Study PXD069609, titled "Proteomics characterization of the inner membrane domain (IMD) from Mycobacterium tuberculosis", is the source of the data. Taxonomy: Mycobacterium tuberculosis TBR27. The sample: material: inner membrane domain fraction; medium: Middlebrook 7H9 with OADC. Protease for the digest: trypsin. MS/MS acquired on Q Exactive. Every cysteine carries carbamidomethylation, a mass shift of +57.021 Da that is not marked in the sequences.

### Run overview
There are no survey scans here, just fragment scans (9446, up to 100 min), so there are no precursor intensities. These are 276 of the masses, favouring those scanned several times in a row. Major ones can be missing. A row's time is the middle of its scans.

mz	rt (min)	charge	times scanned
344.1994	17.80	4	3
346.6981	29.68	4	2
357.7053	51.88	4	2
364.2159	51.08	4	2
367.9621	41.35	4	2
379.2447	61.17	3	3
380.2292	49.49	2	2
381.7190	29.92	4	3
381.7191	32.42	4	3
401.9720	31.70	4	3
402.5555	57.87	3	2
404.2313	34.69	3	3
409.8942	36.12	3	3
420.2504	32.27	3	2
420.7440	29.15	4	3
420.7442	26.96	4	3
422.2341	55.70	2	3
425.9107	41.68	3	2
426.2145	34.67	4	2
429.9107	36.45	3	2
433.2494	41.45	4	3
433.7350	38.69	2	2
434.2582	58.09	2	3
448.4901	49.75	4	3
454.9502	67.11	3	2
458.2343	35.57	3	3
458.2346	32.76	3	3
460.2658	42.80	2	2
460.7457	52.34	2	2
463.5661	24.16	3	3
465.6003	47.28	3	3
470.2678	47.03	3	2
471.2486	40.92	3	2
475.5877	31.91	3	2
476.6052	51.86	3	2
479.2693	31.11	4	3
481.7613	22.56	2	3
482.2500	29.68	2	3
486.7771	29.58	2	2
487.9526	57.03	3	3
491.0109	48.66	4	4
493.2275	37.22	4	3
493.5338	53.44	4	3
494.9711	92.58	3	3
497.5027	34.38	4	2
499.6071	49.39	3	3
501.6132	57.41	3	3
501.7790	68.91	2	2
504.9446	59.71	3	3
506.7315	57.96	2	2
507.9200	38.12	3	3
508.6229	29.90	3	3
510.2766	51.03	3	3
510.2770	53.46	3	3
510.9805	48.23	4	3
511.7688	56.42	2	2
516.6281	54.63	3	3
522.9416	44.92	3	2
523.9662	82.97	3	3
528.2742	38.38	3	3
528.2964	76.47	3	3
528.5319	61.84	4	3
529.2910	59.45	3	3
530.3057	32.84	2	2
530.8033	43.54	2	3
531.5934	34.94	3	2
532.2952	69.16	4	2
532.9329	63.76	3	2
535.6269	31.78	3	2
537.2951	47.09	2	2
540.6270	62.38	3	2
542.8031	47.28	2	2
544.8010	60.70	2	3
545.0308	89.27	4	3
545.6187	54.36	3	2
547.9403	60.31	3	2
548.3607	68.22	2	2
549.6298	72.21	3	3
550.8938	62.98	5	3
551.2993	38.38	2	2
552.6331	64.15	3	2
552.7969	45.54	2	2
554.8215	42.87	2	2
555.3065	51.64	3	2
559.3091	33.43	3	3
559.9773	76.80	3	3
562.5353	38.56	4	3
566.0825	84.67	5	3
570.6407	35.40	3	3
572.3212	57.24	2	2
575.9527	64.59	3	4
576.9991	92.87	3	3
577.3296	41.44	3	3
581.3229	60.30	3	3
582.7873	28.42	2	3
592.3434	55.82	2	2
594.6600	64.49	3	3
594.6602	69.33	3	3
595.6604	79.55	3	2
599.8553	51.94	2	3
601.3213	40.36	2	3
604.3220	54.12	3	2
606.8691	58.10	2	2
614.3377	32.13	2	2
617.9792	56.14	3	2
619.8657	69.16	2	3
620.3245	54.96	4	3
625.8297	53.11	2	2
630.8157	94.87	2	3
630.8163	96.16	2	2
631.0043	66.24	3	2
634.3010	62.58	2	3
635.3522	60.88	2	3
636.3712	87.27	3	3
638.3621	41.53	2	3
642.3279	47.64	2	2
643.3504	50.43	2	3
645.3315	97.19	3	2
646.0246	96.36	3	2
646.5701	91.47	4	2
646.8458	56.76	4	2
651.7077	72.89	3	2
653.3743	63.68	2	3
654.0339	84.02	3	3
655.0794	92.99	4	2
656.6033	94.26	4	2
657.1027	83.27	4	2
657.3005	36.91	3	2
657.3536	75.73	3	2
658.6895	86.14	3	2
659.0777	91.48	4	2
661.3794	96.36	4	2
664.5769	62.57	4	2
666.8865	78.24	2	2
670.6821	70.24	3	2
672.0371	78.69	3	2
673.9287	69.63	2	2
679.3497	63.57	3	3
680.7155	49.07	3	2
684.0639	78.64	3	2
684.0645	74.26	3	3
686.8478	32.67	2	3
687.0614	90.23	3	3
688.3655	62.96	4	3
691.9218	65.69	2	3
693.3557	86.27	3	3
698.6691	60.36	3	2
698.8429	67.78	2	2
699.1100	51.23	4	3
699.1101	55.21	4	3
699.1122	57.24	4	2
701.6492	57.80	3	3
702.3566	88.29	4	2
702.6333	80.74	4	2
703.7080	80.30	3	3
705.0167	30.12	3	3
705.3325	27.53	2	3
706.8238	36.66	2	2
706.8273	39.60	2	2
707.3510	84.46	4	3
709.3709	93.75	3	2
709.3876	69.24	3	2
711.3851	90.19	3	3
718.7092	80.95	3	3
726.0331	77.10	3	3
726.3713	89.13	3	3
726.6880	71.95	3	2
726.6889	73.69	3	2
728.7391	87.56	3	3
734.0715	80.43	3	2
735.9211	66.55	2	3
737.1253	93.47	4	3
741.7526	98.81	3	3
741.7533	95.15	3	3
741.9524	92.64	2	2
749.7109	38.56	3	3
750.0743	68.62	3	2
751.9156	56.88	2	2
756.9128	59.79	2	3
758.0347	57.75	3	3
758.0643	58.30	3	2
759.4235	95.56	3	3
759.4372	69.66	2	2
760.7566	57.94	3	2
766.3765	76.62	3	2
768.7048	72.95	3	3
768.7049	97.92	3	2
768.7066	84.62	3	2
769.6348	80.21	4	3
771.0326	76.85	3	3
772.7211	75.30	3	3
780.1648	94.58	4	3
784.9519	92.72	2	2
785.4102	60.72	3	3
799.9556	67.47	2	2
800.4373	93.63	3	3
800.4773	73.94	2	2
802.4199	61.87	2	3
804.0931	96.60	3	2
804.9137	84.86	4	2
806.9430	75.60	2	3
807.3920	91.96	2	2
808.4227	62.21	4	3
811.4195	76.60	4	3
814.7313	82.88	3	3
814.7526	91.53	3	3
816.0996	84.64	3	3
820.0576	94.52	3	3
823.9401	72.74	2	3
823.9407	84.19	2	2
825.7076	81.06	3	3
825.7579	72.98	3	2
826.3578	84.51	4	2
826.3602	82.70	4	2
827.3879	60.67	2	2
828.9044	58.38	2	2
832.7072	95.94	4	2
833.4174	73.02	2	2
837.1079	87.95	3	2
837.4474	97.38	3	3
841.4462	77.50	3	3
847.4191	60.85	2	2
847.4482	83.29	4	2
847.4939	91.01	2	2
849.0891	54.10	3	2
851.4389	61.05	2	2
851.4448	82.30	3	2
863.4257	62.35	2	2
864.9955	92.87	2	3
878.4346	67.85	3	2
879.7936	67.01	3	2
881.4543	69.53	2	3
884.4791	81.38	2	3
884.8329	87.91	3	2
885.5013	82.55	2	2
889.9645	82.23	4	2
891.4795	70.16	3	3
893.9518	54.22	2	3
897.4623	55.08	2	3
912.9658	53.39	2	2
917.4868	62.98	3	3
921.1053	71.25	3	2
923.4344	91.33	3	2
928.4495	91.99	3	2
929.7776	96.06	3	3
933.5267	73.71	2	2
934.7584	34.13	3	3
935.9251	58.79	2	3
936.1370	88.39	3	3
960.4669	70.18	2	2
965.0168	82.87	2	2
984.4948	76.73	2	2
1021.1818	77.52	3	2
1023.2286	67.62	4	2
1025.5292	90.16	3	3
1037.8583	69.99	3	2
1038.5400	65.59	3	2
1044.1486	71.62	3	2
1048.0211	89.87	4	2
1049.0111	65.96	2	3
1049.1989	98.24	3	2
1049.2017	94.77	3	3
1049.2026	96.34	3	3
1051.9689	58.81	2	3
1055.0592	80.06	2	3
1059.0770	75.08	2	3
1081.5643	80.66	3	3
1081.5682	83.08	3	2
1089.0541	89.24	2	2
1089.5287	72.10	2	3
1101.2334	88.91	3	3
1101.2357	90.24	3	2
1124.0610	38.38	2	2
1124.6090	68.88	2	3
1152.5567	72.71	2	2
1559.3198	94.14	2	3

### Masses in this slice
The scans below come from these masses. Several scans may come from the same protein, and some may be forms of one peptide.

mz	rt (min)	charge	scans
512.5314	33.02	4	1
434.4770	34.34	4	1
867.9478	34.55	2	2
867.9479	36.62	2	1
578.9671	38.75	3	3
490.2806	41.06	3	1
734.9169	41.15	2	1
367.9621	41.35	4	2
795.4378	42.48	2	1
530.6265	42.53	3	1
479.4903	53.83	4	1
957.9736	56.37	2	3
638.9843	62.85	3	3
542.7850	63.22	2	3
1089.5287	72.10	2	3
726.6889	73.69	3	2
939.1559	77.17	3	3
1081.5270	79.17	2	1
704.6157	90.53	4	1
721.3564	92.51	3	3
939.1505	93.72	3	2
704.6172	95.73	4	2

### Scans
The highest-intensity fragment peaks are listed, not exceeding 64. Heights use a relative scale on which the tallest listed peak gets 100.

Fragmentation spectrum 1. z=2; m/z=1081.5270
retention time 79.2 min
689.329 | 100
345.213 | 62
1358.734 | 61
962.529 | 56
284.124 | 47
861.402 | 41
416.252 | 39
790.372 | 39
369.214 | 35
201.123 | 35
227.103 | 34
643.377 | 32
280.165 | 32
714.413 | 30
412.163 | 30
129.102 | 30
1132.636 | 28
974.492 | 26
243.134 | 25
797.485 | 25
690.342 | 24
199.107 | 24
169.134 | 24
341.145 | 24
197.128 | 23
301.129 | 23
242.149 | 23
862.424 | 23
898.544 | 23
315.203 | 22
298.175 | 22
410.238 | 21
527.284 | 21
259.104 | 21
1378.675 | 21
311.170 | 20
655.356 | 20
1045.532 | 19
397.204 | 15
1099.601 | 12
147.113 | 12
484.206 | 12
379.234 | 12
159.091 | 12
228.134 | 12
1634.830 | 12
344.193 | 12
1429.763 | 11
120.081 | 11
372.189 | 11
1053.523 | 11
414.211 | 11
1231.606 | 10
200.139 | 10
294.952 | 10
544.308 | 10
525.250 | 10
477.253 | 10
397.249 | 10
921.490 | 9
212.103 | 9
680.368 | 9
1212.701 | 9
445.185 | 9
Annotated peaks: y(1) +K at 147.113 | y(4) +QMA at 477.253 | y(6) +PD at 689.329 | y(7) +T at 790.372 | y(8) +A at 861.402 | y(9) +I at 974.492 | y(10) +A at 1045.532 | y(12) +DA at 1231.606 | y(13) +F at 1378.675 | b(2) +IQ at 242.149 | b(6) at 655.356 | y(1)-H2O at 129.102 | y(2)-H2O at 200.139 | y(2)-NH3 at 201.123 | b(5)-NH3 at 525.250 | internal GGW at 301.129 | internal PDQ at 341.145 | internal GGWL at 414.211 | Imm-F at 120.081 | Imm-W at 159.091 | y(6) M+1 at 690.342
Ranking:
1. IQGGWLEFDAAIATPDQMAK (90%)
Likely also present: GSNLEFALGYSHPVVIEAPEGITFAVQAPTK, 3+, precursor 1081.57. Ions: b(3) at 259.104 | y(3) at 345.213 | b(4) at 372.189 | y(4) at 416.252 | y(5) at 544.308 | y(6) at 643.377 | y(7) at 714.413 | y(9) at 962.529 | y(11) at 1132.636 | y(13) at 1358.734 | y(14) at 1429.763

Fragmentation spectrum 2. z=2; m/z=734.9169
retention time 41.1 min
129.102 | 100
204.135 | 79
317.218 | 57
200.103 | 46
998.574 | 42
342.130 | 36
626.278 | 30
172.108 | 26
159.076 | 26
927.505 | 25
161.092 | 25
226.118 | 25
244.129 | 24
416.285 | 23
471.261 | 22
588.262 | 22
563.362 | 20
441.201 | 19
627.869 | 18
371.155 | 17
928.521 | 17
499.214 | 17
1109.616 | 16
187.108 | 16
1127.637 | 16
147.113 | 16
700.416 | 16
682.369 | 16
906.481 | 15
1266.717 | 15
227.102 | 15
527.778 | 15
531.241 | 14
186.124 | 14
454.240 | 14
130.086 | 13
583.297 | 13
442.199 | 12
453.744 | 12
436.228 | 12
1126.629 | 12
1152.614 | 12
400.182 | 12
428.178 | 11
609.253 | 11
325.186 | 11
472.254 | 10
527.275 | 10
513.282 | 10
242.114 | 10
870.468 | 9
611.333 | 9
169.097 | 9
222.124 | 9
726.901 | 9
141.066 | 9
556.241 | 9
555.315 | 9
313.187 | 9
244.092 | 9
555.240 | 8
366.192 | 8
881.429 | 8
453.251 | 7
Annotated peaks: y(1) +K at 147.113 | y(2) +G at 204.135 | y(3) +I at 317.218 | y(4) +V at 416.285 | y(5) +F at 563.362 | y(6) +H at 700.416 | y(9) +ANL at 998.574 | y(10) +Q at 1126.629 | y(11)(2+) +K at 627.869 | b(4) at 471.261 | b(8) at 906.481 | b(8)(2+) at 453.744 | b(9)(2+) +F at 527.275 | b(10) +V at 1152.614 | y(1)-H2O at 129.102 | y(1)-NH3 at 130.086 | y(2)-H2O at 186.124 | y(10)-NH3 at 1109.616 | y(10)-NH3(2+) at 555.315 | b(3)-H2O at 325.186 | b(4)-H2O at 453.251 | a(2) at 187.108 | internal ANLH at 436.228 | b(8)(2+) M+1 at 454.240 | y(10) M+1 at 1127.637
Ranking:
1. VDKQANLHFVIGK (99%)

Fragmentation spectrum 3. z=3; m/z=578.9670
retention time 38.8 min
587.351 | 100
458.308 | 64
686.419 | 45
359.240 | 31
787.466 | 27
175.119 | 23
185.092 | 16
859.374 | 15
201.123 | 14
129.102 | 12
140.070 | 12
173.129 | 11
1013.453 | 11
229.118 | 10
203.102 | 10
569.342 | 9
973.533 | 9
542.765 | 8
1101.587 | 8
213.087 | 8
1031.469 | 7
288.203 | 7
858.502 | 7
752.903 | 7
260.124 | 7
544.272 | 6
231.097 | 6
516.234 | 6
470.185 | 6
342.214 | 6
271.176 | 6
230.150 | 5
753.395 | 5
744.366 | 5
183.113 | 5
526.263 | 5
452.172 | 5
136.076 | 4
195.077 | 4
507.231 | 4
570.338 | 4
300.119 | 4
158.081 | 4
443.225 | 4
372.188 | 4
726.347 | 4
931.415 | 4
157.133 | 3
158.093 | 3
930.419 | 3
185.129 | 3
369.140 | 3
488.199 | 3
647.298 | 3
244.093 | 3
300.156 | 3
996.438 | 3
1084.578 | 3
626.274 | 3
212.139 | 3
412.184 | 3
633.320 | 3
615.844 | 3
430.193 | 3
Annotated peaks: y(1) +R at 175.119 | y(2) +I at 288.203 | y(3) +A at 359.240 | y(4) +V at 458.308 | y(5) +E at 587.351 | y(6) +V at 686.419 | y(7) +T at 787.466 | y(8) +A at 858.502 | y(9) +D at 973.533 | y(10) +Q at 1101.587 | y(14)(2+) at 752.903 | b(2) +ET at 231.097 | y(1)-NH3 at 158.093 | y(2)-NH3 at 271.176 | y(3)-NH3 at 342.214 | y(5)-H2O at 569.342 | b(2)-H2O at 213.087 | b(3)-H2O at 300.119 | b(5)-H2O at 488.199 | b(8)-H2O at 859.374 | b(8)-H2O(2+) at 430.193 | b(9)-H2O at 930.419 | b(10)-H2O at 1031.469 | b(10)-H2O(2+) at 516.234 | a(2) at 203.102 | internal AI-CO at 157.133 | internal TV-CO at 173.129 | internal TV-H2O at 183.113 | internal AI at 185.129 | internal TV at 201.123 | internal TK-H2O at 212.139 | internal VE at 229.118 | internal TK at 230.150 | internal QD at 244.093 | internal EVA at 300.156 | internal KQD at 372.188 | internal KQDA at 443.225 | y(5)-H2O M+1 at 570.338 | y(14)(2+) M+1 at 753.395 | b(9)-H2O M+1 at 931.415
Ranking:
1. ETSSTKQDATVEVAIR (99%)

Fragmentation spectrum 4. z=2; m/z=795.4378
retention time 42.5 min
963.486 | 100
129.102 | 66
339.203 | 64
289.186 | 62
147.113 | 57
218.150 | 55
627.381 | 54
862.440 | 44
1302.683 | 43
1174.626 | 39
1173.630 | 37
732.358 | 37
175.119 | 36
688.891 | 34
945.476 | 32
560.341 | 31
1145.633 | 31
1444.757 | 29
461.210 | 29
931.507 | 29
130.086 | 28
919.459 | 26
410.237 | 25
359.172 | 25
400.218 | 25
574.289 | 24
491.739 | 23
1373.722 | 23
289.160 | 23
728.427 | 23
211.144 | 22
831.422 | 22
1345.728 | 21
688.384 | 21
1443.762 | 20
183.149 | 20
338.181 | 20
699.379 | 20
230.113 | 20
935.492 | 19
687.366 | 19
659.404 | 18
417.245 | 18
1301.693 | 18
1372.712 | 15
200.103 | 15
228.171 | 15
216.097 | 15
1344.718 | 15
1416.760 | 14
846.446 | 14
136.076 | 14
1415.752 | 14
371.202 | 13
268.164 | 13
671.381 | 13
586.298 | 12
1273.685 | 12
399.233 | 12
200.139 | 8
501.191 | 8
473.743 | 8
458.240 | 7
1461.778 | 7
Annotated peaks: y(1) +K at 147.113 | y(2) +A at 218.150 | y(3) +A at 289.186 | y(4) +Q at 417.245 | y(6) +PL at 627.381 | y(7) +T at 728.427 | y(12)(2+) at 688.384 | b(3) +VDR at 371.202 | b(5) +TN at 586.298 | b(6) +L at 699.379 | b(7) +Y at 862.440 | b(8) +T at 963.486 | b(10) +PL at 1173.630 | b(11) +Q at 1301.693 | b(12) +A at 1372.712 | b(13) +A at 1443.762 | y(1)-H2O at 129.102 | y(1)-NH3 at 130.086 | y(2)-H2O at 200.139 | y(4)-H2O at 399.233 | y(4)-NH3 at 400.218 | b(8)-H2O at 945.476 | b(8)-NH3(2+) at 473.743 | a(6) at 671.381 | a(8) at 935.492 | a(10) at 1145.633 | a(11) at 1273.685 | a(12) at 1344.718 | a(13) at 1415.752 | internal PL-CO at 183.149 | internal QA at 200.103 | internal PL at 211.144 | internal TN at 216.097 | internal PLQ at 339.203 | internal PLQA at 410.237 | Imm-Y at 136.076 | y(12)(2+) M+1 at 688.891 | b(10) M+1 at 1174.626 | a(12) M+1 at 1345.728 | b(12) M+1 at 1373.722 | a(13) M+1 at 1416.760 | b(13) M+1 at 1444.757
Ranking:
1. VDRTNLYTPLQAAK (99%)

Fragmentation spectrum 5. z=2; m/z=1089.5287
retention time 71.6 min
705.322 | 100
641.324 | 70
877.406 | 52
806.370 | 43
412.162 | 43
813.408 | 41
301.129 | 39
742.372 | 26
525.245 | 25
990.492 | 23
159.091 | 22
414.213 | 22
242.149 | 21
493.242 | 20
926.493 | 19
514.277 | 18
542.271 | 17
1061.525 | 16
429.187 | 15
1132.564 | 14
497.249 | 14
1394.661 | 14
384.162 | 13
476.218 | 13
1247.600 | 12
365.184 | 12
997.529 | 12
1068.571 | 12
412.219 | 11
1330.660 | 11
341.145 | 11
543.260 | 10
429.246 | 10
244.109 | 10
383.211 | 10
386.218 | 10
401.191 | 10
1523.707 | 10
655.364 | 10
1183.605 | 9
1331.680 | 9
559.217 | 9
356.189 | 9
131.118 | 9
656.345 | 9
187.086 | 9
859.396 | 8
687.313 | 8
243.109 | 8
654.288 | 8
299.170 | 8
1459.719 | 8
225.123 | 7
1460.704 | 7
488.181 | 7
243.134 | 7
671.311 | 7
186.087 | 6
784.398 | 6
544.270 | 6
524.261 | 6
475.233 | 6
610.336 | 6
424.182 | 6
Relative to scan 1, this peptide measures about 16.00 Da heavier. Recurring here: scan 1's b(2). Moved by the same mass: scan 1's y(6) to 705.322, y(7) to 806.370, y(8) to 877.406, y(9) to 990.492, y(10) to 1061.525.
Annotated peaks: y(3) +M(ox)AK at 365.184 | y(4) +Q at 493.242 | y(6) +PD at 705.322 | y(7) +T at 806.370 | y(8) +A at 877.406 | y(9) +I at 990.492 | y(10) +A at 1061.525 | y(11) +A at 1132.564 | y(12) +D at 1247.600 | y(13) +F at 1394.661 | y(14) +E at 1523.707 | b(2) +IQ at 242.149 | b(3) +G at 299.170 | b(4) +G at 356.189 | b(5) +W at 542.271 | b(7) +LE at 784.398 | y(4)-CH4SO at 429.246 | y(4)-H2O at 475.233 | y(4)-NH3 at 476.218 | y(5)-CH4SO at 544.270 | y(6)-CH4SO at 641.324 | y(6)-H2O at 687.313 | y(7)-CH4SO at 742.372 | y(8)-CH4SO at 813.408 | y(8)-H2O at 859.396 | y(9)-CH4SO at 926.493 | y(10)-CH4SO at 997.529 | y(11)-CH4SO at 1068.571 | y(12)-CH4SO at 1183.605 | y(13)-CH4SO at 1330.660 | y(14)-CH4SO at 1459.719 | b(2)-NH3 at 225.123 | b(5)-H2O at 524.261 | b(5)-NH3 at 525.245 | a(5) at 514.277 | internal QG at 186.087 | internal QGG at 243.109 | internal LE at 243.134 | internal GW at 244.109 | internal GGW at 301.129 | internal PDQ at 341.145 | internal GGWL at 414.213 | internal QGGW at 429.187 | internal PDQM(ox) at 488.181 | internal PDQM(ox)A at 559.217 | Imm-W at 159.091 | y(13)-CH4SO M+1 at 1331.680 | y(14)-CH4SO M+1 at 1460.704
Ranking:
1. IQGGWLEFDAAIATPDQM(ox)AK (99%)

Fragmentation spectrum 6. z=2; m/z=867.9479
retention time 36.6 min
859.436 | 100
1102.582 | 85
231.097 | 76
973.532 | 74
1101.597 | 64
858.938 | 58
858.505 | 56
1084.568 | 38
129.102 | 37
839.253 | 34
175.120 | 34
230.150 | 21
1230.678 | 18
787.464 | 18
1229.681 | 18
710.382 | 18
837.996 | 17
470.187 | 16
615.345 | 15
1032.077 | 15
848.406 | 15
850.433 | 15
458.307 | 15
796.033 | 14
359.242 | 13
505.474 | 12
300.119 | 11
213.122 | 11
Same neutral mass as scan 3, at another charge, but 2 min earlier. Recurring here: that scan's b(2), y(1), y(3), y(4), y(7), y(8), y(9) and y(10).
Annotated peaks: y(1) +R at 175.120 | y(3) +AI at 359.242 | y(4) +V at 458.307 | y(7) +TVE at 787.464 | y(8) +A at 858.505 | y(9) +D at 973.532 | y(10) +Q at 1101.597 | y(11) +K at 1229.681 | y(11)(2+) at 615.345 | b(2) +ET at 231.097 | y(10)-NH3 at 1084.568 | b(3)-H2O at 300.119 | precursor-H2O(2+) at 858.938 | precursor-NH3(2+) at 859.436 | internal TK at 230.150 | y(10) M+1 at 1102.582 | y(11) M+1 at 1230.678
Ranking:
1. ETSSTKQDATVEVAIR (99%)

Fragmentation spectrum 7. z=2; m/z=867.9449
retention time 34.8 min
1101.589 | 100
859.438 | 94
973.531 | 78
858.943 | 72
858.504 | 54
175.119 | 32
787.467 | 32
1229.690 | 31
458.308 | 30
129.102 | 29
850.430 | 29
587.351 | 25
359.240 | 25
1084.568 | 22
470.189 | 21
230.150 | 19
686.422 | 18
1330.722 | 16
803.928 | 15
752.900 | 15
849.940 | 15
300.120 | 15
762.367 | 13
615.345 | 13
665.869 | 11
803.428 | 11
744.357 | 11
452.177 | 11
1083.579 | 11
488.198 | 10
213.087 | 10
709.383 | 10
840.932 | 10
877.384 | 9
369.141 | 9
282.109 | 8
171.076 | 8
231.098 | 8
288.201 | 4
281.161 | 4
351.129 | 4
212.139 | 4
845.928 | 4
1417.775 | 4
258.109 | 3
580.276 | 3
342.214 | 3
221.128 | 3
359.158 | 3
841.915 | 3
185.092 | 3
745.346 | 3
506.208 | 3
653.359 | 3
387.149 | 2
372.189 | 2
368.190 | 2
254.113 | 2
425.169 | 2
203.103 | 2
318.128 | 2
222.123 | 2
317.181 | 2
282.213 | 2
The same neutral mass as scan 3, at another charge, but 4 min earlier. Shared peaks include that scan's y(4), y(5), y(6), y(7), y(8), y(9), y(10) and y(14)(2+).
Annotated peaks: y(1) +R at 175.119 | y(2) +I at 288.201 | y(3) +A at 359.240 | y(4) +V at 458.308 | y(5) +E at 587.351 | y(6) +V at 686.422 | y(7) +T at 787.467 | y(8) +A at 858.504 | y(9) +D at 973.531 | y(10) +Q at 1101.589 | y(11) +K at 1229.690 | y(11)(2+) at 615.345 | y(12) +T at 1330.722 | y(12)(2+) at 665.869 | y(13) +S at 1417.775 | y(13)(2+) at 709.383 | y(14)(2+) +S at 752.900 | y(15)(2+) +T at 803.428 | b(2) +ET at 231.098 | b(3) +S at 318.128 | b(5) +ST at 506.208 | b(7) +KQ at 762.367 | b(8) +D at 877.384 | y(3)-NH3 at 342.214 | y(10)-H2O at 1083.579 | y(10)-NH3 at 1084.568 | b(2)-H2O at 213.087 | b(3)-H2O at 300.120 | b(4)-H2O at 387.149 | b(5)-H2O at 488.198 | b(7)-H2O at 744.357 | a(2) at 203.103 | precursor-H2O(2+) at 858.943 | precursor-NH3(2+) at 859.438 | internal TK-H2O at 212.139 | internal TK at 230.150 | internal STK at 317.181 | internal KQD at 372.189 | y(15)(2+) M+1 at 803.928
Ranking:
1. ETSSTKQDATVEVAIR (99%)

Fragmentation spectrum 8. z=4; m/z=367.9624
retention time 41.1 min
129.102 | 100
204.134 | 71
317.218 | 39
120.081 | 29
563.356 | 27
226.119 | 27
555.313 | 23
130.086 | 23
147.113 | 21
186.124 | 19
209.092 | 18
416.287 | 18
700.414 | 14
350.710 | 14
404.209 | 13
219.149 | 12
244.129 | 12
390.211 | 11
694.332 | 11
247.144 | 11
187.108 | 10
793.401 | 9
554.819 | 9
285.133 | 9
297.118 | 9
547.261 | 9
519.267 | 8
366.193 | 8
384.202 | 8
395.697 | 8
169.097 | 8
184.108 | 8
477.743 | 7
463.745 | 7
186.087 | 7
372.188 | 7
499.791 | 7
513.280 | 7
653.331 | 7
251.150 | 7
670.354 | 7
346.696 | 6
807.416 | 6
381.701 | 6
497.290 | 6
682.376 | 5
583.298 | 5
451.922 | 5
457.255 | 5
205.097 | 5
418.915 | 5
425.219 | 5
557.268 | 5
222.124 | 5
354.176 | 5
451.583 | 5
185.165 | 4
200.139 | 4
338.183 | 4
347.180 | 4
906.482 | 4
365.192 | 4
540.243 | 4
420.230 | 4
Same neutral mass as scan 2, in a different charge state and at about the same time. The peaks in common include scan 2's b(8), y(1), y(2), y(3), y(4), y(5) and y(6).
Annotated peaks: y(1) +K at 147.113 | y(2) +G at 204.134 | y(3) +I at 317.218 | y(4) +V at 416.287 | y(5) +F at 563.356 | y(6) +H at 700.414 | y(6)(2+) at 350.710 | y(9)(2+) +ANL at 499.791 | y(11)(3+) +KQ at 418.915 | y(12)(3+) +D at 457.255 | b(8) at 906.482 | y(1)-H2O at 129.102 | y(1)-NH3 at 130.086 | y(2)-H2O at 186.124 | y(10)-NH3(2+) at 555.313 | a(2) at 187.108 | internal AN at 186.087 | internal FV-CO at 219.149 | internal DK at 244.129 | internal FV at 247.144 | internal LH at 251.150 | internal HF at 285.133 | internal NLH at 365.192 | internal DKQ at 372.188 | internal HFV at 384.202 | internal LHFV at 497.290 | Imm-F at 120.081
Ranking:
1. VDKQANLHFVIGK (99%)

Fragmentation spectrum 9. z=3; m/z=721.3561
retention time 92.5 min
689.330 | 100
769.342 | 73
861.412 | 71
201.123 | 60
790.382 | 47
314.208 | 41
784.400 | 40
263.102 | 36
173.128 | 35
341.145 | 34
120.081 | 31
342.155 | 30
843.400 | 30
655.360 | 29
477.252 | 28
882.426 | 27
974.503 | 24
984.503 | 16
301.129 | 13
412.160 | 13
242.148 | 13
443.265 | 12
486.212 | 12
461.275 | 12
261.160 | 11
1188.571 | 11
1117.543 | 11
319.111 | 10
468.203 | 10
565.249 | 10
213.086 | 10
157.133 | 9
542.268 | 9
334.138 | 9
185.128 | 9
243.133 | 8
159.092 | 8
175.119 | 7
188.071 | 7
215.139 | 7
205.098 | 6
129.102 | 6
The same neutral mass as scan 1, in a different charge state, but 13 min later. Recurring here: that scan's b(2), b(6), y(4), y(6), y(7), y(8) and y(9).
Annotated peaks: y(4) at 477.252 | y(6) +PD at 689.330 | y(7) +T at 790.382 | y(8) +A at 861.412 | y(9) +I at 974.503 | b(2) +IQ at 242.148 | b(5) +GGW at 542.268 | b(6) +L at 655.360 | b(7) +E at 784.400 | b(10) +FDA at 1117.543 | b(11) +A at 1188.571 | y(1)-H2O at 129.102 | y(2)-NH3 at 201.123 | y(8)-H2O at 843.400 | internal AI-CO at 157.133 | internal AI at 185.128 | internal PD at 213.086 | internal LE-CO at 215.139 | internal LE at 243.133 | internal FD at 263.102 | internal GGW at 301.129 | internal FDA at 334.138 | internal PDQ at 341.145 | Imm-F at 120.081 | Imm-W at 159.092
Ranking:
1. IQGGWLEFDAAIATPDQMAK (99%)

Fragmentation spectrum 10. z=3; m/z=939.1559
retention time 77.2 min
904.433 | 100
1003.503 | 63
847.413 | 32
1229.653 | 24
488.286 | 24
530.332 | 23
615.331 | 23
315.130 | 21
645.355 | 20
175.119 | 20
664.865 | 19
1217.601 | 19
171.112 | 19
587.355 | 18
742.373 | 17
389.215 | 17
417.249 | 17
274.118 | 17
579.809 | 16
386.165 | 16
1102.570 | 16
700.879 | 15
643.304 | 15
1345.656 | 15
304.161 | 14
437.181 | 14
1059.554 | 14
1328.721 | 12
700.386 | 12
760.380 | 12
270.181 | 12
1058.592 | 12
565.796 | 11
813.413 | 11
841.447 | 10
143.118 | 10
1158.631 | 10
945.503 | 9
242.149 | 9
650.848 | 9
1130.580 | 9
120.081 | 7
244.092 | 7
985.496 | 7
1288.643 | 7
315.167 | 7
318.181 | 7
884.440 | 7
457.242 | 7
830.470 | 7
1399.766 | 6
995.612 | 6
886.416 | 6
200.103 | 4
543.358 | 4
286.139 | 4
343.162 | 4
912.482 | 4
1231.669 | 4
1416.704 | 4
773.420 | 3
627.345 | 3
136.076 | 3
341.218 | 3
Annotated peaks: y(1) +R at 175.119 | y(2) +E at 304.161 | y(4) +LI at 530.332 | y(5) +D at 645.355 | y(6) +D at 760.380 | y(7) +S at 847.413 | y(8) +G at 904.433 | y(9) +V at 1003.503 | y(10) +V at 1102.570 | y(11) +D at 1217.601 | y(12) +A at 1288.643 | y(13) +G at 1345.656 | y(14) +A at 1416.704 | b(2) +VA at 171.112 | b(3) +V at 270.181 | b(4) +F at 417.249 | b(5) +A at 488.286 | b(6) +V at 587.355 | b(8) +GE at 773.420 | b(12) at 1158.631 | b(12)(2+) at 579.809 | b(13) +A at 1229.653 | b(13)(2+) at 615.331 | b(14) +V at 1328.721 | b(14)(2+) at 664.865 | b(15) +A at 1399.766 | b(15)(2+) at 700.386 | y(5)-H2O at 627.345 | y(6)-H2O at 742.373 | y(8)-H2O at 886.416 | y(9)-H2O at 985.496 | a(2) at 143.118 | internal AAG at 200.103 | internal AAV at 242.149 | internal GAD at 244.092 | internal VGE at 286.139 | internal AGAD at 315.130 | internal GEK at 315.167 | internal AVF at 318.181 | internal GADV at 343.162 | internal AVFA at 389.215 | Imm-F at 120.081 | b(15)(2+) M+1 at 700.879
Ranking:
1. VAVFAVGEKADAAVAAGADVVGSDDLIER (99%)

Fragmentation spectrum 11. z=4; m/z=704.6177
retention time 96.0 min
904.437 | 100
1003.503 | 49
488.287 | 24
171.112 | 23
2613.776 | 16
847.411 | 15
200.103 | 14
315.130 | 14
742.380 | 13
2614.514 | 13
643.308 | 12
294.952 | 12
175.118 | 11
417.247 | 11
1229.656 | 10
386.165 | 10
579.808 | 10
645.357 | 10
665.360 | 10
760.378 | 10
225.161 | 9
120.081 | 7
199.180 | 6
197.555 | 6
The same neutral mass as scan 10, in a different charge state, but 19 min later. The peaks in common include scan 10's b(12)(2+), b(13), y(1), y(5), y(6), y(7), y(8) and y(9).
Annotated peaks: y(1) +R at 175.118 | y(5) at 645.357 | y(6) +D at 760.378 | y(7) +S at 847.411 | y(8) +G at 904.437 | y(9) +V at 1003.503 | b(2) +VA at 171.112 | b(4) +VF at 417.247 | b(5) +A at 488.287 | b(12)(2+) at 579.808 | b(13) +A at 1229.656 | y(6)-H2O at 742.380 | internal AAG at 200.103 | internal AGAD at 315.130 | Imm-F at 120.081
Ranking:
1. VAVFAVGEKADAAVAAGADVVGSDDLIER (90%)

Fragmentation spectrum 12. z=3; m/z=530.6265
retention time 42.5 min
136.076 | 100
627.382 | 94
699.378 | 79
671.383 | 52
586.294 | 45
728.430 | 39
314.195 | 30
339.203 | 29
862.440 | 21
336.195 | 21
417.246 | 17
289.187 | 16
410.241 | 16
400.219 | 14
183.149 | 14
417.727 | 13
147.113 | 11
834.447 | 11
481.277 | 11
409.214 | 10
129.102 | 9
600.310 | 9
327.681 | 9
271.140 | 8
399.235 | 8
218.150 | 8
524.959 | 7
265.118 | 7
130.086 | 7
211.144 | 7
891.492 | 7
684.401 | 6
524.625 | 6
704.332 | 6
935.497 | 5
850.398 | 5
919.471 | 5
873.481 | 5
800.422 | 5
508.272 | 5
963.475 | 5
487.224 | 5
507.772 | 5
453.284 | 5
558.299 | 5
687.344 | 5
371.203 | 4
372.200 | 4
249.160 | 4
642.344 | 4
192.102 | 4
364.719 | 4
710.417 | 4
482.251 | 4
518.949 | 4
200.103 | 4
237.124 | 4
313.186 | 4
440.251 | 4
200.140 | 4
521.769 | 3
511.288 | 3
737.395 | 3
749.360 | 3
The same neutral mass as scan 4, in a different charge state and at about the same time. The peaks in common include scan 4's b(6), b(7), y(1), y(2), y(3), y(4), y(6) and y(7).
Annotated peaks: y(1) +K at 147.113 | y(2) +A at 218.150 | y(3) +A at 289.187 | y(4) +Q at 417.246 | y(6) +PL at 627.382 | y(6)(2+) at 314.195 | y(7) +T at 728.430 | y(7)(2+) at 364.719 | y(8) +Y at 891.492 | b(3) +VDR at 371.203 | b(5) +TN at 586.294 | b(6) +L at 699.378 | b(7) +Y at 862.440 | b(8)(2+) +T at 482.251 | y(1)-H2O at 129.102 | y(1)-NH3 at 130.086 | y(2)-H2O at 200.140 | y(4)-H2O at 399.235 | y(4)-NH3 at 400.219 | y(7)-H2O at 710.417 | y(8)-H2O at 873.481 | y(13)-NH3(2+) at 737.395 | b(9)-H2O(2+) at 521.769 | b(11)-H2O(2+) at 642.344 | a(5) at 558.299 | a(6) at 671.383 | a(7) at 834.447 | precursor-H2O(3+) at 524.625 | internal PL-CO at 183.149 | internal QA at 200.103 | internal PL at 211.144 | internal YT-CO at 237.124 | internal YT at 265.118 | internal QAA at 271.140 | internal LQA at 313.186 | internal PLQ at 339.203 | internal RTN at 372.200 | internal PLQA at 410.241 | internal TPLQ at 440.251 | internal PLQAA at 481.277 | internal DRTN at 487.224 | Imm-Y at 136.076 | precursor-H2O(3+) M+1 at 524.959
Ranking:
1. VDRTNLYTPLQAAK (99%)

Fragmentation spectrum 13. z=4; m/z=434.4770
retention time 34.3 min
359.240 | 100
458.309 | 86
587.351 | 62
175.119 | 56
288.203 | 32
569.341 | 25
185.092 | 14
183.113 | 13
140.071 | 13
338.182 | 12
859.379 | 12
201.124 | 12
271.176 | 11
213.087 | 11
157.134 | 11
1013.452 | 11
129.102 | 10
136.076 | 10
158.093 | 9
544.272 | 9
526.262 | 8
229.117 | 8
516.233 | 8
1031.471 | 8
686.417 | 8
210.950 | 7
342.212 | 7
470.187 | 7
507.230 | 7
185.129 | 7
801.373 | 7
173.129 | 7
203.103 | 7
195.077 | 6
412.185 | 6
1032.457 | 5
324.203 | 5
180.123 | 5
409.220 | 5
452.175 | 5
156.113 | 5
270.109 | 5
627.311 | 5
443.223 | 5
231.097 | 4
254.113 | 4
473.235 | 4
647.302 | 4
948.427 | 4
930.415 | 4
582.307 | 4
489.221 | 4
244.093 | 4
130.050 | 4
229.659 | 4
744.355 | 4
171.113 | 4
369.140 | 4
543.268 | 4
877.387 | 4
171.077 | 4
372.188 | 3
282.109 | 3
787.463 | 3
Same neutral mass as scan 3, at another charge, but 4 min earlier. The peaks in common include that scan's b(2), y(1), y(2), y(3), y(4), y(5), y(6) and y(7).
Annotated peaks: y(1) +R at 175.119 | y(2) +I at 288.203 | y(3) +A at 359.240 | y(3)(2+) at 180.123 | y(4) +V at 458.309 | y(4)(2+) at 229.659 | y(5) +E at 587.351 | y(6) +V at 686.417 | y(7) +T at 787.463 | b(2) +ET at 231.097 | b(8) at 877.387 | b(9) +A at 948.427 | y(1)-NH3 at 158.093 | y(2)-NH3 at 271.176 | y(3)-NH3 at 342.212 | y(5)-H2O at 569.341 | b(2)-H2O at 213.087 | b(7)-H2O at 744.355 | b(8)-H2O at 859.379 | b(9)-H2O at 930.415 | b(10)-H2O at 1031.471 | b(10)-NH3 at 1032.457 | b(10)-H2O(2+) at 516.233 | a(2) at 203.103 | internal AI-CO at 157.134 | internal VA at 171.113 | internal TV-CO at 173.129 | internal TV-H2O at 183.113 | internal AI at 185.129 | internal TV at 201.124 | internal VE at 229.117 | internal QD at 244.093 | internal KQD at 372.188 | internal KQDA at 443.223 | internal TKQD at 473.235
Ranking:
1. ETSSTKQDATVEVAIR (99%)

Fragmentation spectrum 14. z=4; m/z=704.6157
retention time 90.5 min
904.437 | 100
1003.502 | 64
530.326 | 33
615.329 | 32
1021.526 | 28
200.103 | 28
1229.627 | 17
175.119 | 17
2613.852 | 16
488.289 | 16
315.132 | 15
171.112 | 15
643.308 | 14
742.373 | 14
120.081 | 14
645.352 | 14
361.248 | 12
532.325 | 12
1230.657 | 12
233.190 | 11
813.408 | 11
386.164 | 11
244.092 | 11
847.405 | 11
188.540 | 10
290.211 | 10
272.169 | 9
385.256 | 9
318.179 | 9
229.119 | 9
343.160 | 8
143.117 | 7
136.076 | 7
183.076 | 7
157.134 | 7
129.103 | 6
Same precursor as scan 11, but 5 min earlier. The peaks in common include that scan's b(2), b(5), y(1), y(5), y(7), y(8) and y(9).
Annotated peaks: y(1) +R at 175.119 | y(4) +LIE at 530.326 | y(5) +D at 645.352 | y(7) +SD at 847.405 | y(8) +G at 904.437 | y(9) +V at 1003.502 | b(2) +VA at 171.112 | b(5) +VFA at 488.289 | b(13) at 1229.627 | b(13)(2+) at 615.329 | y(6)-H2O at 742.373 | a(2) at 143.117 | internal AAG at 200.103 | internal DL at 229.119 | internal GAD at 244.092 | internal AGAD at 315.132 | internal AVF at 318.179 | internal GADV at 343.160 | Imm-F at 120.081
Ranking:
1. VAVFAVGEKADAAVAAGADVVGSDDLIER (90%)

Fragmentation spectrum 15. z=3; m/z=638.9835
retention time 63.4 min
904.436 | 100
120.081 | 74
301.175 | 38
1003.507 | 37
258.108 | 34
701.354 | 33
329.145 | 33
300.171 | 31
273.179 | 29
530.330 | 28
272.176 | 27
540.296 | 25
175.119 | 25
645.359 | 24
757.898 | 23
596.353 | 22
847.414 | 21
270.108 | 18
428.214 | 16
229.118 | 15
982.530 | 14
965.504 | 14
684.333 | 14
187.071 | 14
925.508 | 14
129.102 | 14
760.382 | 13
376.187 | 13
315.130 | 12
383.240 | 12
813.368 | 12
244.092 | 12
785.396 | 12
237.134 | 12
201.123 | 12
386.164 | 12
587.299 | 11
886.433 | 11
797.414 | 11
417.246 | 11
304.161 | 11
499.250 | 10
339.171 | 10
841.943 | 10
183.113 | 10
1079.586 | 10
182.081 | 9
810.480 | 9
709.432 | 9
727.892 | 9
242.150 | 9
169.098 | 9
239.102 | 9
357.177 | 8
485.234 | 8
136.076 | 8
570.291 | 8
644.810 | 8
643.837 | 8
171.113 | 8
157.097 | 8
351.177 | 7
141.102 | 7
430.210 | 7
Against scan 14, this peptide measures about 900.51 Da lighter. Shared peaks include scan 14's y(1), y(4), y(5), y(7), y(8) and y(9).
Annotated peaks: y(1) +R at 175.119 | y(2) +E at 304.161 | y(3) +I at 417.246 | y(4) +L at 530.330 | y(5) +D at 645.359 | y(6) +D at 760.382 | y(7) +S at 847.414 | y(8) +G at 904.436 | y(9) +V at 1003.507 | b(2) +AD at 187.071 | b(3) +A at 258.108 | b(4) +A at 329.145 | b(5) +V at 428.214 | b(6) +A at 499.250 | b(7) +A at 570.291 | b(10) +GAD at 813.368 | y(8)-H2O at 886.433 | y(16)-NH3(2+) at 785.396 | internal AAV at 242.150 | internal GAD at 244.092 | internal AGAD at 315.130 | internal DAAV at 357.177
Ranking:
1. ADAAVAAGADVVGSDDLIER (99%)

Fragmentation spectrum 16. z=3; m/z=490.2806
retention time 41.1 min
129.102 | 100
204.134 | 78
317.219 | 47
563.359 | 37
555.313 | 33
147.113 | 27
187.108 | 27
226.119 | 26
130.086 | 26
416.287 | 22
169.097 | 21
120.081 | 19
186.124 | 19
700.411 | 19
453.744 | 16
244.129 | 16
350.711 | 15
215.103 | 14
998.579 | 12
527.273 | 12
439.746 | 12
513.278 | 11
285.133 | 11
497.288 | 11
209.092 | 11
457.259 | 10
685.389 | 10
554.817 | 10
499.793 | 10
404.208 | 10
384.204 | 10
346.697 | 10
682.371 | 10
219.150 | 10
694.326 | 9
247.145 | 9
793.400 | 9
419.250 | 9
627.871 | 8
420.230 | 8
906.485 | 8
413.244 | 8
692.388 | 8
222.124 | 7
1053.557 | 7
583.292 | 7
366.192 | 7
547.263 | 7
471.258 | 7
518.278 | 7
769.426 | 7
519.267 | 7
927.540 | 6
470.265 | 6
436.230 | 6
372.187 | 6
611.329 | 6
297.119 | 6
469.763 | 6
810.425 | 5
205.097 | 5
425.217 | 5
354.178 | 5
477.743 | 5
Same neutral mass as scan 8, at another charge and at about the same time. Shared peaks include that scan's y(2), y(3), y(4), y(5), y(6), y(6)(2+), y(9)(2+) and y(12)(3+).
Annotated peaks: y(1) +K at 147.113 | y(2) +G at 204.134 | y(3) +I at 317.219 | y(4) +V at 416.287 | y(5) +F at 563.359 | y(6) +H at 700.411 | y(6)(2+) at 350.711 | y(8) +NL at 927.540 | y(9) +A at 998.579 | y(9)(2+) at 499.793 | y(11)(2+) +KQ at 627.871 | y(12)(2+) +D at 685.389 | y(12)(3+) at 457.259 | b(2) +VD at 215.103 | b(4) +KQ at 471.258 | b(7) +ANL at 769.426 | b(8) +H at 906.485 | b(8)(2+) at 453.744 | b(9) +F at 1053.557 | b(9)(2+) at 527.273 | y(1)-H2O at 129.102 | y(1)-NH3 at 130.086 | y(2)-H2O at 186.124 | y(10)-NH3(2+) at 555.313 | b(9)-H2O(2+) at 518.278 | a(2) at 187.108 | internal FV-CO at 219.150 | internal DK at 244.129 | internal FV at 247.145 | internal HF at 285.133 | internal DKQ at 372.187 | internal HFV at 384.204 | internal ANLH at 436.230 | internal LHFV at 497.288 | Imm-F at 120.081
Ranking:
1. VDKQANLHFVIGK (99%)

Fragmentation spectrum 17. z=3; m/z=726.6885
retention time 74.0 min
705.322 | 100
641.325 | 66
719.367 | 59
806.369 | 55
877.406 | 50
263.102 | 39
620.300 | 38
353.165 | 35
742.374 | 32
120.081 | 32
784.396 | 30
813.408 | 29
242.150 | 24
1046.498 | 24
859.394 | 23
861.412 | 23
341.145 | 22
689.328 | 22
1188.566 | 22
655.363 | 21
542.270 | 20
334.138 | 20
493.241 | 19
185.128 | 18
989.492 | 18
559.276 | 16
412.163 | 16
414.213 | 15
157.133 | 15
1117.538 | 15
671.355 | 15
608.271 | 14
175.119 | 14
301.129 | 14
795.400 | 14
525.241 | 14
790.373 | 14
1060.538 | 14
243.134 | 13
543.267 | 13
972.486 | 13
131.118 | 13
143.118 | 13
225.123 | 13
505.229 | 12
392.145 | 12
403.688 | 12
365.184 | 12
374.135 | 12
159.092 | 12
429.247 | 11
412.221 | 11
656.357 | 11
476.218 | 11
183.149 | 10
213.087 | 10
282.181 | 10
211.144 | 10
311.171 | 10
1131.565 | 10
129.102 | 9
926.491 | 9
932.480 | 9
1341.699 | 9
The same neutral mass as scan 5, at another charge, but 2 min later. Shared peaks include that scan's b(2), b(5), b(7), y(3), y(4), y(6), y(7) and y(8).
Annotated peaks: y(3) +M(ox)AK at 365.184 | y(4) +Q at 493.241 | y(5) +D at 608.271 | y(6) +P at 705.322 | y(6)(2+) at 353.165 | y(7) +T at 806.369 | y(7)(2+) at 403.688 | y(8) +A at 877.406 | b(2) +IQ at 242.150 | b(5) +GGW at 542.270 | b(6) +L at 655.363 | b(7) +E at 784.396 | b(9) +FD at 1046.498 | b(10) +A at 1117.538 | b(11) +A at 1188.566 | y(1)-H2O at 129.102 | y(4)-CH4SO at 429.247 | y(4)-NH3 at 476.218 | y(6)-CH4SO at 641.325 | y(7)-CH4SO at 742.374 | y(8)-CH4SO at 813.408 | y(8)-H2O at 859.394 | y(9)-CH4SO at 926.491 | y(9)-H2O at 972.486 | y(13)-NH3(2+) at 689.328 | b(2)-NH3 at 225.123 | b(5)-NH3 at 525.241 | internal AI-CO at 157.133 | internal AI at 185.128 | internal PD at 213.087 | internal LE at 243.134 | internal FD at 263.102 | internal GGW at 301.129 | internal FDA at 334.138 | internal PDQ at 341.145 | internal EFD-H2O at 374.135 | internal EFD at 392.145 | internal GGWL at 414.213 | internal LEFD at 505.229 | Imm-F at 120.081 | Imm-W at 159.092 | b(5) M+1 at 543.267 | b(6) M+1 at 656.357
Ranking:
1. IQGGWLEFDAAIATPDQM(ox)AK (99%)

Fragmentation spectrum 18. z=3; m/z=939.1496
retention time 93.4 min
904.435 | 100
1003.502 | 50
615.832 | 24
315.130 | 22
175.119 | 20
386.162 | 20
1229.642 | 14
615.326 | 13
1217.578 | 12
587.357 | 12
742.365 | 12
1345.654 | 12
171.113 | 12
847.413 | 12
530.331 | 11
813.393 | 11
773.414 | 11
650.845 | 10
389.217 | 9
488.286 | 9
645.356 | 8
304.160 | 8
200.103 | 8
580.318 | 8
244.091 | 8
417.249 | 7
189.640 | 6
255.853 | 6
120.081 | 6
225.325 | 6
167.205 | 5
The same neutral mass as scan 14, in a different charge state, but 3 min later. Shared peaks include that scan's b(13), b(13)(2+), y(1), y(4), y(5), y(7), y(8) and y(9).
Annotated peaks: y(1) +R at 175.119 | y(2) +E at 304.160 | y(4) +LI at 530.331 | y(5) +D at 645.356 | y(7) +SD at 847.413 | y(8) +G at 904.435 | y(9) +V at 1003.502 | y(13) at 1345.654 | b(2) +VA at 171.113 | b(4) +VF at 417.249 | b(5) +A at 488.286 | b(6) +V at 587.357 | b(8) +GE at 773.414 | b(13) at 1229.642 | b(13)(2+) at 615.326 | y(6)-H2O at 742.365 | internal AAG at 200.103 | internal GAD at 244.091 | internal AGAD at 315.130 | internal AVFA at 389.217 | Imm-F at 120.081
Ranking:
1. VAVFAVGEKADAAVAAGADVVGSDDLIER (99%)

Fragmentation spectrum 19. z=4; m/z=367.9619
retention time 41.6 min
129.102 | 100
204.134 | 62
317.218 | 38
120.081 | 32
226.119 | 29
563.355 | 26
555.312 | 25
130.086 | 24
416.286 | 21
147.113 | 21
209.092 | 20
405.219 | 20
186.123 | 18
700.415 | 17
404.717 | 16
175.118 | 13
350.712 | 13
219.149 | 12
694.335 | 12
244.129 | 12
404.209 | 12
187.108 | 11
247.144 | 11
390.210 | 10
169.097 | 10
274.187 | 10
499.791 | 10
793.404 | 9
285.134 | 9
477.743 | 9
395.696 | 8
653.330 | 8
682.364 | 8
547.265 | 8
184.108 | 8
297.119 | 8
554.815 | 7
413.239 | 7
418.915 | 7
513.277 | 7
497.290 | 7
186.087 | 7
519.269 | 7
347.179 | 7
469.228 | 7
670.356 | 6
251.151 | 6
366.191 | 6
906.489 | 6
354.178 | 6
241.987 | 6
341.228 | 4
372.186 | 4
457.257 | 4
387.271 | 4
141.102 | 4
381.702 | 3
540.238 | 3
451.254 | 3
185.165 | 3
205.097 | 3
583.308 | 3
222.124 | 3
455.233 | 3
Same neutral mass as scan 2, in a different charge state and at about the same time. Recurring here: scan 2's y(1), y(2), y(3), y(4), y(5) and y(6).
Annotated peaks: y(1) +K at 147.113 | y(2) +G at 204.134 | y(3) +I at 317.218 | y(4) +V at 416.286 | y(5) +F at 563.355 | y(6) +H at 700.415 | y(6)(2+) at 350.712 | y(9)(2+) +ANL at 499.791 | y(11)(3+) +KQ at 418.915 | y(12)(3+) +D at 457.257 | y(1)-H2O at 129.102 | y(1)-NH3 at 130.086 | y(2)-H2O at 186.123 | y(10)-NH3(2+) at 555.312 | a(2) at 187.108 | internal DKQ at 372.186 | internal LHFV at 497.290 | Imm-F at 120.081
Ranking:
1. VDKQANLHFVIGK (99%)

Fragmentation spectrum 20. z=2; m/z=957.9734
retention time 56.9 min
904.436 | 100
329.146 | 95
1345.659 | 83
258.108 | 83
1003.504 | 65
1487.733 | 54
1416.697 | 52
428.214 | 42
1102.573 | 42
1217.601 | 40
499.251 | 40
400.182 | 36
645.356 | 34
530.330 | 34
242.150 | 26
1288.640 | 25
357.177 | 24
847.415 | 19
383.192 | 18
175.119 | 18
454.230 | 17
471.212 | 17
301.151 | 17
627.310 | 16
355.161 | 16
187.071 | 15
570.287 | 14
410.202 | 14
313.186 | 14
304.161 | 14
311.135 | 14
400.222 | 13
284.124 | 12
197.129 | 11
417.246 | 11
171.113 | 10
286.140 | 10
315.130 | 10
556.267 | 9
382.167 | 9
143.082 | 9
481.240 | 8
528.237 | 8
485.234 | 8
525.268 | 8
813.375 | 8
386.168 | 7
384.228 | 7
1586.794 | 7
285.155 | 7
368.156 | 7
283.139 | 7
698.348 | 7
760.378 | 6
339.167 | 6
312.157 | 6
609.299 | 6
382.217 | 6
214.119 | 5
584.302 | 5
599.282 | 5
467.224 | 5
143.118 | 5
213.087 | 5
Same neutral mass as scan 15, at another charge, but 7 min earlier. The peaks in common include that scan's y(2), y(3), y(4), y(5), y(6), y(7), y(8) and y(9).
Annotated peaks: y(1) +R at 175.119 | y(2) +E at 304.161 | y(3) +I at 417.246 | y(4) +L at 530.330 | y(5) +D at 645.356 | y(6) +D at 760.378 | y(7) +S at 847.415 | y(8) +G at 904.436 | y(9) +V at 1003.504 | y(10) +V at 1102.573 | y(11) +D at 1217.601 | y(11)(2+) at 609.299 | y(12) +A at 1288.640 | y(13) +G at 1345.659 | y(14) +A at 1416.697 | y(15) +A at 1487.733 | y(16) +V at 1586.794 | b(2) +AD at 187.071 | b(3) +A at 258.108 | b(4) +A at 329.146 | b(5) +V at 428.214 | b(6) +A at 499.251 | b(7) +A at 570.287 | b(8) +G at 627.310 | b(9) +A at 698.348 | b(10) +D at 813.375 | y(3)-NH3 at 400.222 | b(4)-H2O at 311.135 | b(5)-H2O at 410.202 | b(6)-H2O at 481.240 | a(4) at 301.151 | internal AA at 143.082 | internal AV-CO at 143.118 | internal AV at 171.113 | internal AAV at 242.150 | internal ADV at 286.140 | internal AAVA at 313.186 | internal AGAD at 315.130 | internal DAAV at 357.177
Ranking:
1. ADAAVAAGADVVGSDDLIER (99%)

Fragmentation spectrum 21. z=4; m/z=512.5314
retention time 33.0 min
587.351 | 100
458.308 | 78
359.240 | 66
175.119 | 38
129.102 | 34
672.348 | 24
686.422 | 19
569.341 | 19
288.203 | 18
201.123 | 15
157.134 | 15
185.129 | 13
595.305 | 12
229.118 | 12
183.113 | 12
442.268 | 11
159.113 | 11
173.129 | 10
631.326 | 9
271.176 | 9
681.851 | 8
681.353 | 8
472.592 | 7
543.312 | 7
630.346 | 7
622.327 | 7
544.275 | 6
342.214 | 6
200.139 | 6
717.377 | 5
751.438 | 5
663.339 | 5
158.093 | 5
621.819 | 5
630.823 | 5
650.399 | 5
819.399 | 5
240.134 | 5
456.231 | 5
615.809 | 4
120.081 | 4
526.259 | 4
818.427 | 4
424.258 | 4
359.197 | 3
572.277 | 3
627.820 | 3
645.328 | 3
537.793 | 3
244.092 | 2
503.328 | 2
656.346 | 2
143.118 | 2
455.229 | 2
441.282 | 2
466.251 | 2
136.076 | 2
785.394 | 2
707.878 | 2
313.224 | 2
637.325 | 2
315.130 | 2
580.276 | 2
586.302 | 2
Compared with scan 6, this peptide measures about 312.22 Da heavier. Shared peaks include that scan's y(1), y(3) and y(4). Moved by the same mass: that scan's b(2) to 543.312 (b(5) here).
Annotated peaks: y(1) +R at 175.119 | y(2) +I at 288.203 | y(3) +A at 359.240 | y(4) +V at 458.308 | y(5) +E at 587.351 | y(6) +V at 686.422 | b(2) +LA at 185.129 | b(3) +K at 313.224 | b(4) +E at 442.268 | b(5) +T at 543.312 | b(6) +S at 630.346 | b(7) +S at 717.377 | b(7)(2+) at 359.197 | b(8) +T at 818.427 | b(10)(2+) +KQ at 537.793 | b(11)(2+) +D at 595.305 | b(12)(2+) +A at 630.823 | b(13)(2+) +T at 681.353 | y(1)-NH3 at 158.093 | y(2)-NH3 at 271.176 | y(3)-NH3 at 342.214 | y(4)-NH3 at 441.282 | y(5)-H2O at 569.341 | b(4)-H2O at 424.258 | b(11)-H2O(2+) at 586.302 | b(12)-H2O(2+) at 621.819 | b(13)-H2O(2+) at 672.348 | a(2) at 157.134 | internal TV-CO at 173.129 | internal TV-H2O at 183.113 | internal AK at 200.139 | internal TV at 201.123 | internal VE at 229.118 | internal QD at 244.092 | internal QDA at 315.130 | b(12)-H2O(2+) M+1 at 622.327 | b(13)(2+) M+1 at 681.851
Ranking:
1. LAKETSSTKQDATVEVAIR (99%)

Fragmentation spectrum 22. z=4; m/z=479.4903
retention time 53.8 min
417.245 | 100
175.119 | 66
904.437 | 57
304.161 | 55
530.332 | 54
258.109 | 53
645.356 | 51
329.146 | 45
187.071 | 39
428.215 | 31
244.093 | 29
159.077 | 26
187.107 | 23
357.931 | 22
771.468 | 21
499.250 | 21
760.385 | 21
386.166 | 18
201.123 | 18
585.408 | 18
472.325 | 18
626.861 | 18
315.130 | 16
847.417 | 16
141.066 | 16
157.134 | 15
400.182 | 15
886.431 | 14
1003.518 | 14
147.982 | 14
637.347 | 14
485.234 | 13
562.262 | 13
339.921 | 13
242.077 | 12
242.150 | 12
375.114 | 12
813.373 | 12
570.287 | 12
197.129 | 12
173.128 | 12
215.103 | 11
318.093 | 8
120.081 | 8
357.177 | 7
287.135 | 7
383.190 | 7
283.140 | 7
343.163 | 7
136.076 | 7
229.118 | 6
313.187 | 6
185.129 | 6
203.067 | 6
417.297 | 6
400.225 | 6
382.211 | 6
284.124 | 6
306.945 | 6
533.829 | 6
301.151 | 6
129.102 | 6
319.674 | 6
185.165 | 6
The same neutral mass as scan 20, in a different charge state, but 3 min earlier. The peaks in common include that scan's y(1), y(2), y(3), y(4), y(5), y(6), y(7) and y(8).
Annotated peaks: y(1) +R at 175.119 | y(2) +E at 304.161 | y(3) +I at 417.245 | y(4) +L at 530.332 | y(5) +D at 645.356 | y(6) +D at 760.385 | y(7) +S at 847.417 | y(8) +G at 904.437 | b(2) +AD at 187.071 | b(3) +A at 258.109 | b(4) +A at 329.146 | b(5) +V at 428.215 | b(6) +A at 499.250 | b(7) +A at 570.287 | b(10) +GAD at 813.373 | y(2)-NH3 at 287.135 | y(8)-H2O at 886.431 | a(2) at 159.077 | a(4) at 301.151 | a(5) at 400.225 | internal DV-CO at 187.107 | internal DL-CO at 201.123 | internal SD at 203.067 | internal DV at 215.103 | internal DL at 229.118 | internal AAV at 242.150 | internal GAD at 244.093 | internal AAVA at 313.187 | internal AGAD at 315.130 | internal SDD at 318.093 | internal GADV at 343.163 | internal DAAV at 357.177 | internal GSDD at 375.114
Ranking:
1. ADAAVAAGADVVGSDDLIER (99%)

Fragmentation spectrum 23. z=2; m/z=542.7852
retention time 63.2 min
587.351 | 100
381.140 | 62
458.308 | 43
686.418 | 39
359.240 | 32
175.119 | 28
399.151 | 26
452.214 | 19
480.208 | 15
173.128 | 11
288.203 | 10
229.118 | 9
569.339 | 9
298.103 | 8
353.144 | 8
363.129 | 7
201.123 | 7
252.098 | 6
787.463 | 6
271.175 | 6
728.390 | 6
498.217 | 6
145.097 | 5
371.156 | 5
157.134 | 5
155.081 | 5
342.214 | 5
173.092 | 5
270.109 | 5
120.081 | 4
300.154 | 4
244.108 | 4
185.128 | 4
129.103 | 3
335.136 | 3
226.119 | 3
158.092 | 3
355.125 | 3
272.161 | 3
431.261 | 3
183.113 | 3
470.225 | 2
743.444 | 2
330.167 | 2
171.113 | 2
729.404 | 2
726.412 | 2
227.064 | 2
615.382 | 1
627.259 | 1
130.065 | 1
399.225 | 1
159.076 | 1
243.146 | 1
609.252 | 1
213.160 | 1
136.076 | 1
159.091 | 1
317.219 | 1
Compared with scan 7, this peptide measures about 650.32 Da lighter. Shared peaks include scan 7's y(1), y(2), y(3), y(4), y(5), y(6) and y(7). Moved by the same mass: scan 7's b(8) to 227.064 (b(2) here).
Annotated peaks: y(1) +R at 175.119 | y(2) +I at 288.203 | y(3) +A at 359.240 | y(4) +V at 458.308 | y(5) +E at 587.351 | y(6) +V at 686.418 | y(7) +T at 787.463 | b(2) +(pyro)-QD at 227.064 | b(3) +A at 298.103 | b(4) +T at 399.151 | b(5) +V at 498.217 | b(6) +E at 627.259 | y(1)-NH3 at 158.092 | y(2)-NH3 at 271.175 | y(3)-NH3 at 342.214 | y(5)-H2O at 569.339 | b(4)-H2O at 381.140 | b(5)-H2O at 480.208 | b(6)-H2O at 609.252 | a(3) at 270.109 | a(4) at 371.156 | a(5) at 470.225 | internal AT-CO at 145.097 | internal AT-H2O at 155.081 | internal AI-CO at 157.134 | internal VA at 171.113 | internal AT at 173.092 | internal TV-CO at 173.128 | internal TV-H2O at 183.113 | internal AI at 185.128 | internal TV at 201.123 | internal VE at 229.118 | internal ATV at 272.161 | internal EVA at 300.154 | internal TVE at 330.167 | internal VEVA at 399.225
Ranking:
1. (pyro)-QDATVEVAIR (99%)

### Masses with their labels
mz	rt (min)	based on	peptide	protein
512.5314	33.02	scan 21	LAKETSSTKQDATVEVAIR	rplA
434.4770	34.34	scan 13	ETSSTKQDATVEVAIR	rplA
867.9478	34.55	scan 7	ETSSTKQDATVEVAIR	rplA
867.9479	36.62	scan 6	ETSSTKQDATVEVAIR	rplA
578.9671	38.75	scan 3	ETSSTKQDATVEVAIR	rplA
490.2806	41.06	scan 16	VDKQANLHFVIGK	rplA
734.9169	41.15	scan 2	VDKQANLHFVIGK	rplA
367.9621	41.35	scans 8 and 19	VDKQANLHFVIGK	rplA
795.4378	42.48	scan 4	VDRTNLYTPLQAAK	rplA
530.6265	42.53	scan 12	VDRTNLYTPLQAAK	rplA
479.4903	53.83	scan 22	ADAAVAAGADVVGSDDLIER	rplA
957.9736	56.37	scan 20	ADAAVAAGADVVGSDDLIER	rplA
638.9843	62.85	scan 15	ADAAVAAGADVVGSDDLIER	rplA
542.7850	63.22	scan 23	(pyro)-QDATVEVAIR	rplA
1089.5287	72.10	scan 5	IQGGWLEFDAAIATPDQM(ox)AK	rplA
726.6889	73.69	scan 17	IQGGWLEFDAAIATPDQM(ox)AK	rplA
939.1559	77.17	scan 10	VAVFAVGEKADAAVAAGADVVGSDDLIER	rplA
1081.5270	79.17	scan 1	IQGGWLEFDAAIATPDQMAK	rplA
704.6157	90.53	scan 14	VAVFAVGEKADAAVAAGADVVGSDDLIER	rplA
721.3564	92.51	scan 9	IQGGWLEFDAAIATPDQMAK	rplA
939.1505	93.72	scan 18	VAVFAVGEKADAAVAAGADVVGSDDLIER	rplA
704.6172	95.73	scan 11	VAVFAVGEKADAAVAAGADVVGSDDLIER	rplA

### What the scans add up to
- Scans 1, 2, 3, 4, 5, 6, 7, 8, 9, 10, 11, 12, 13, 14, 15, 16, 17, 18, 19, 20, 21, 22 and 23: 8 peptides of Large ribosomal subunit protein uL1 (rplA, P9WHC7). These scans cover residues 15-47, 75-123 and 165-177 of its 235 residues.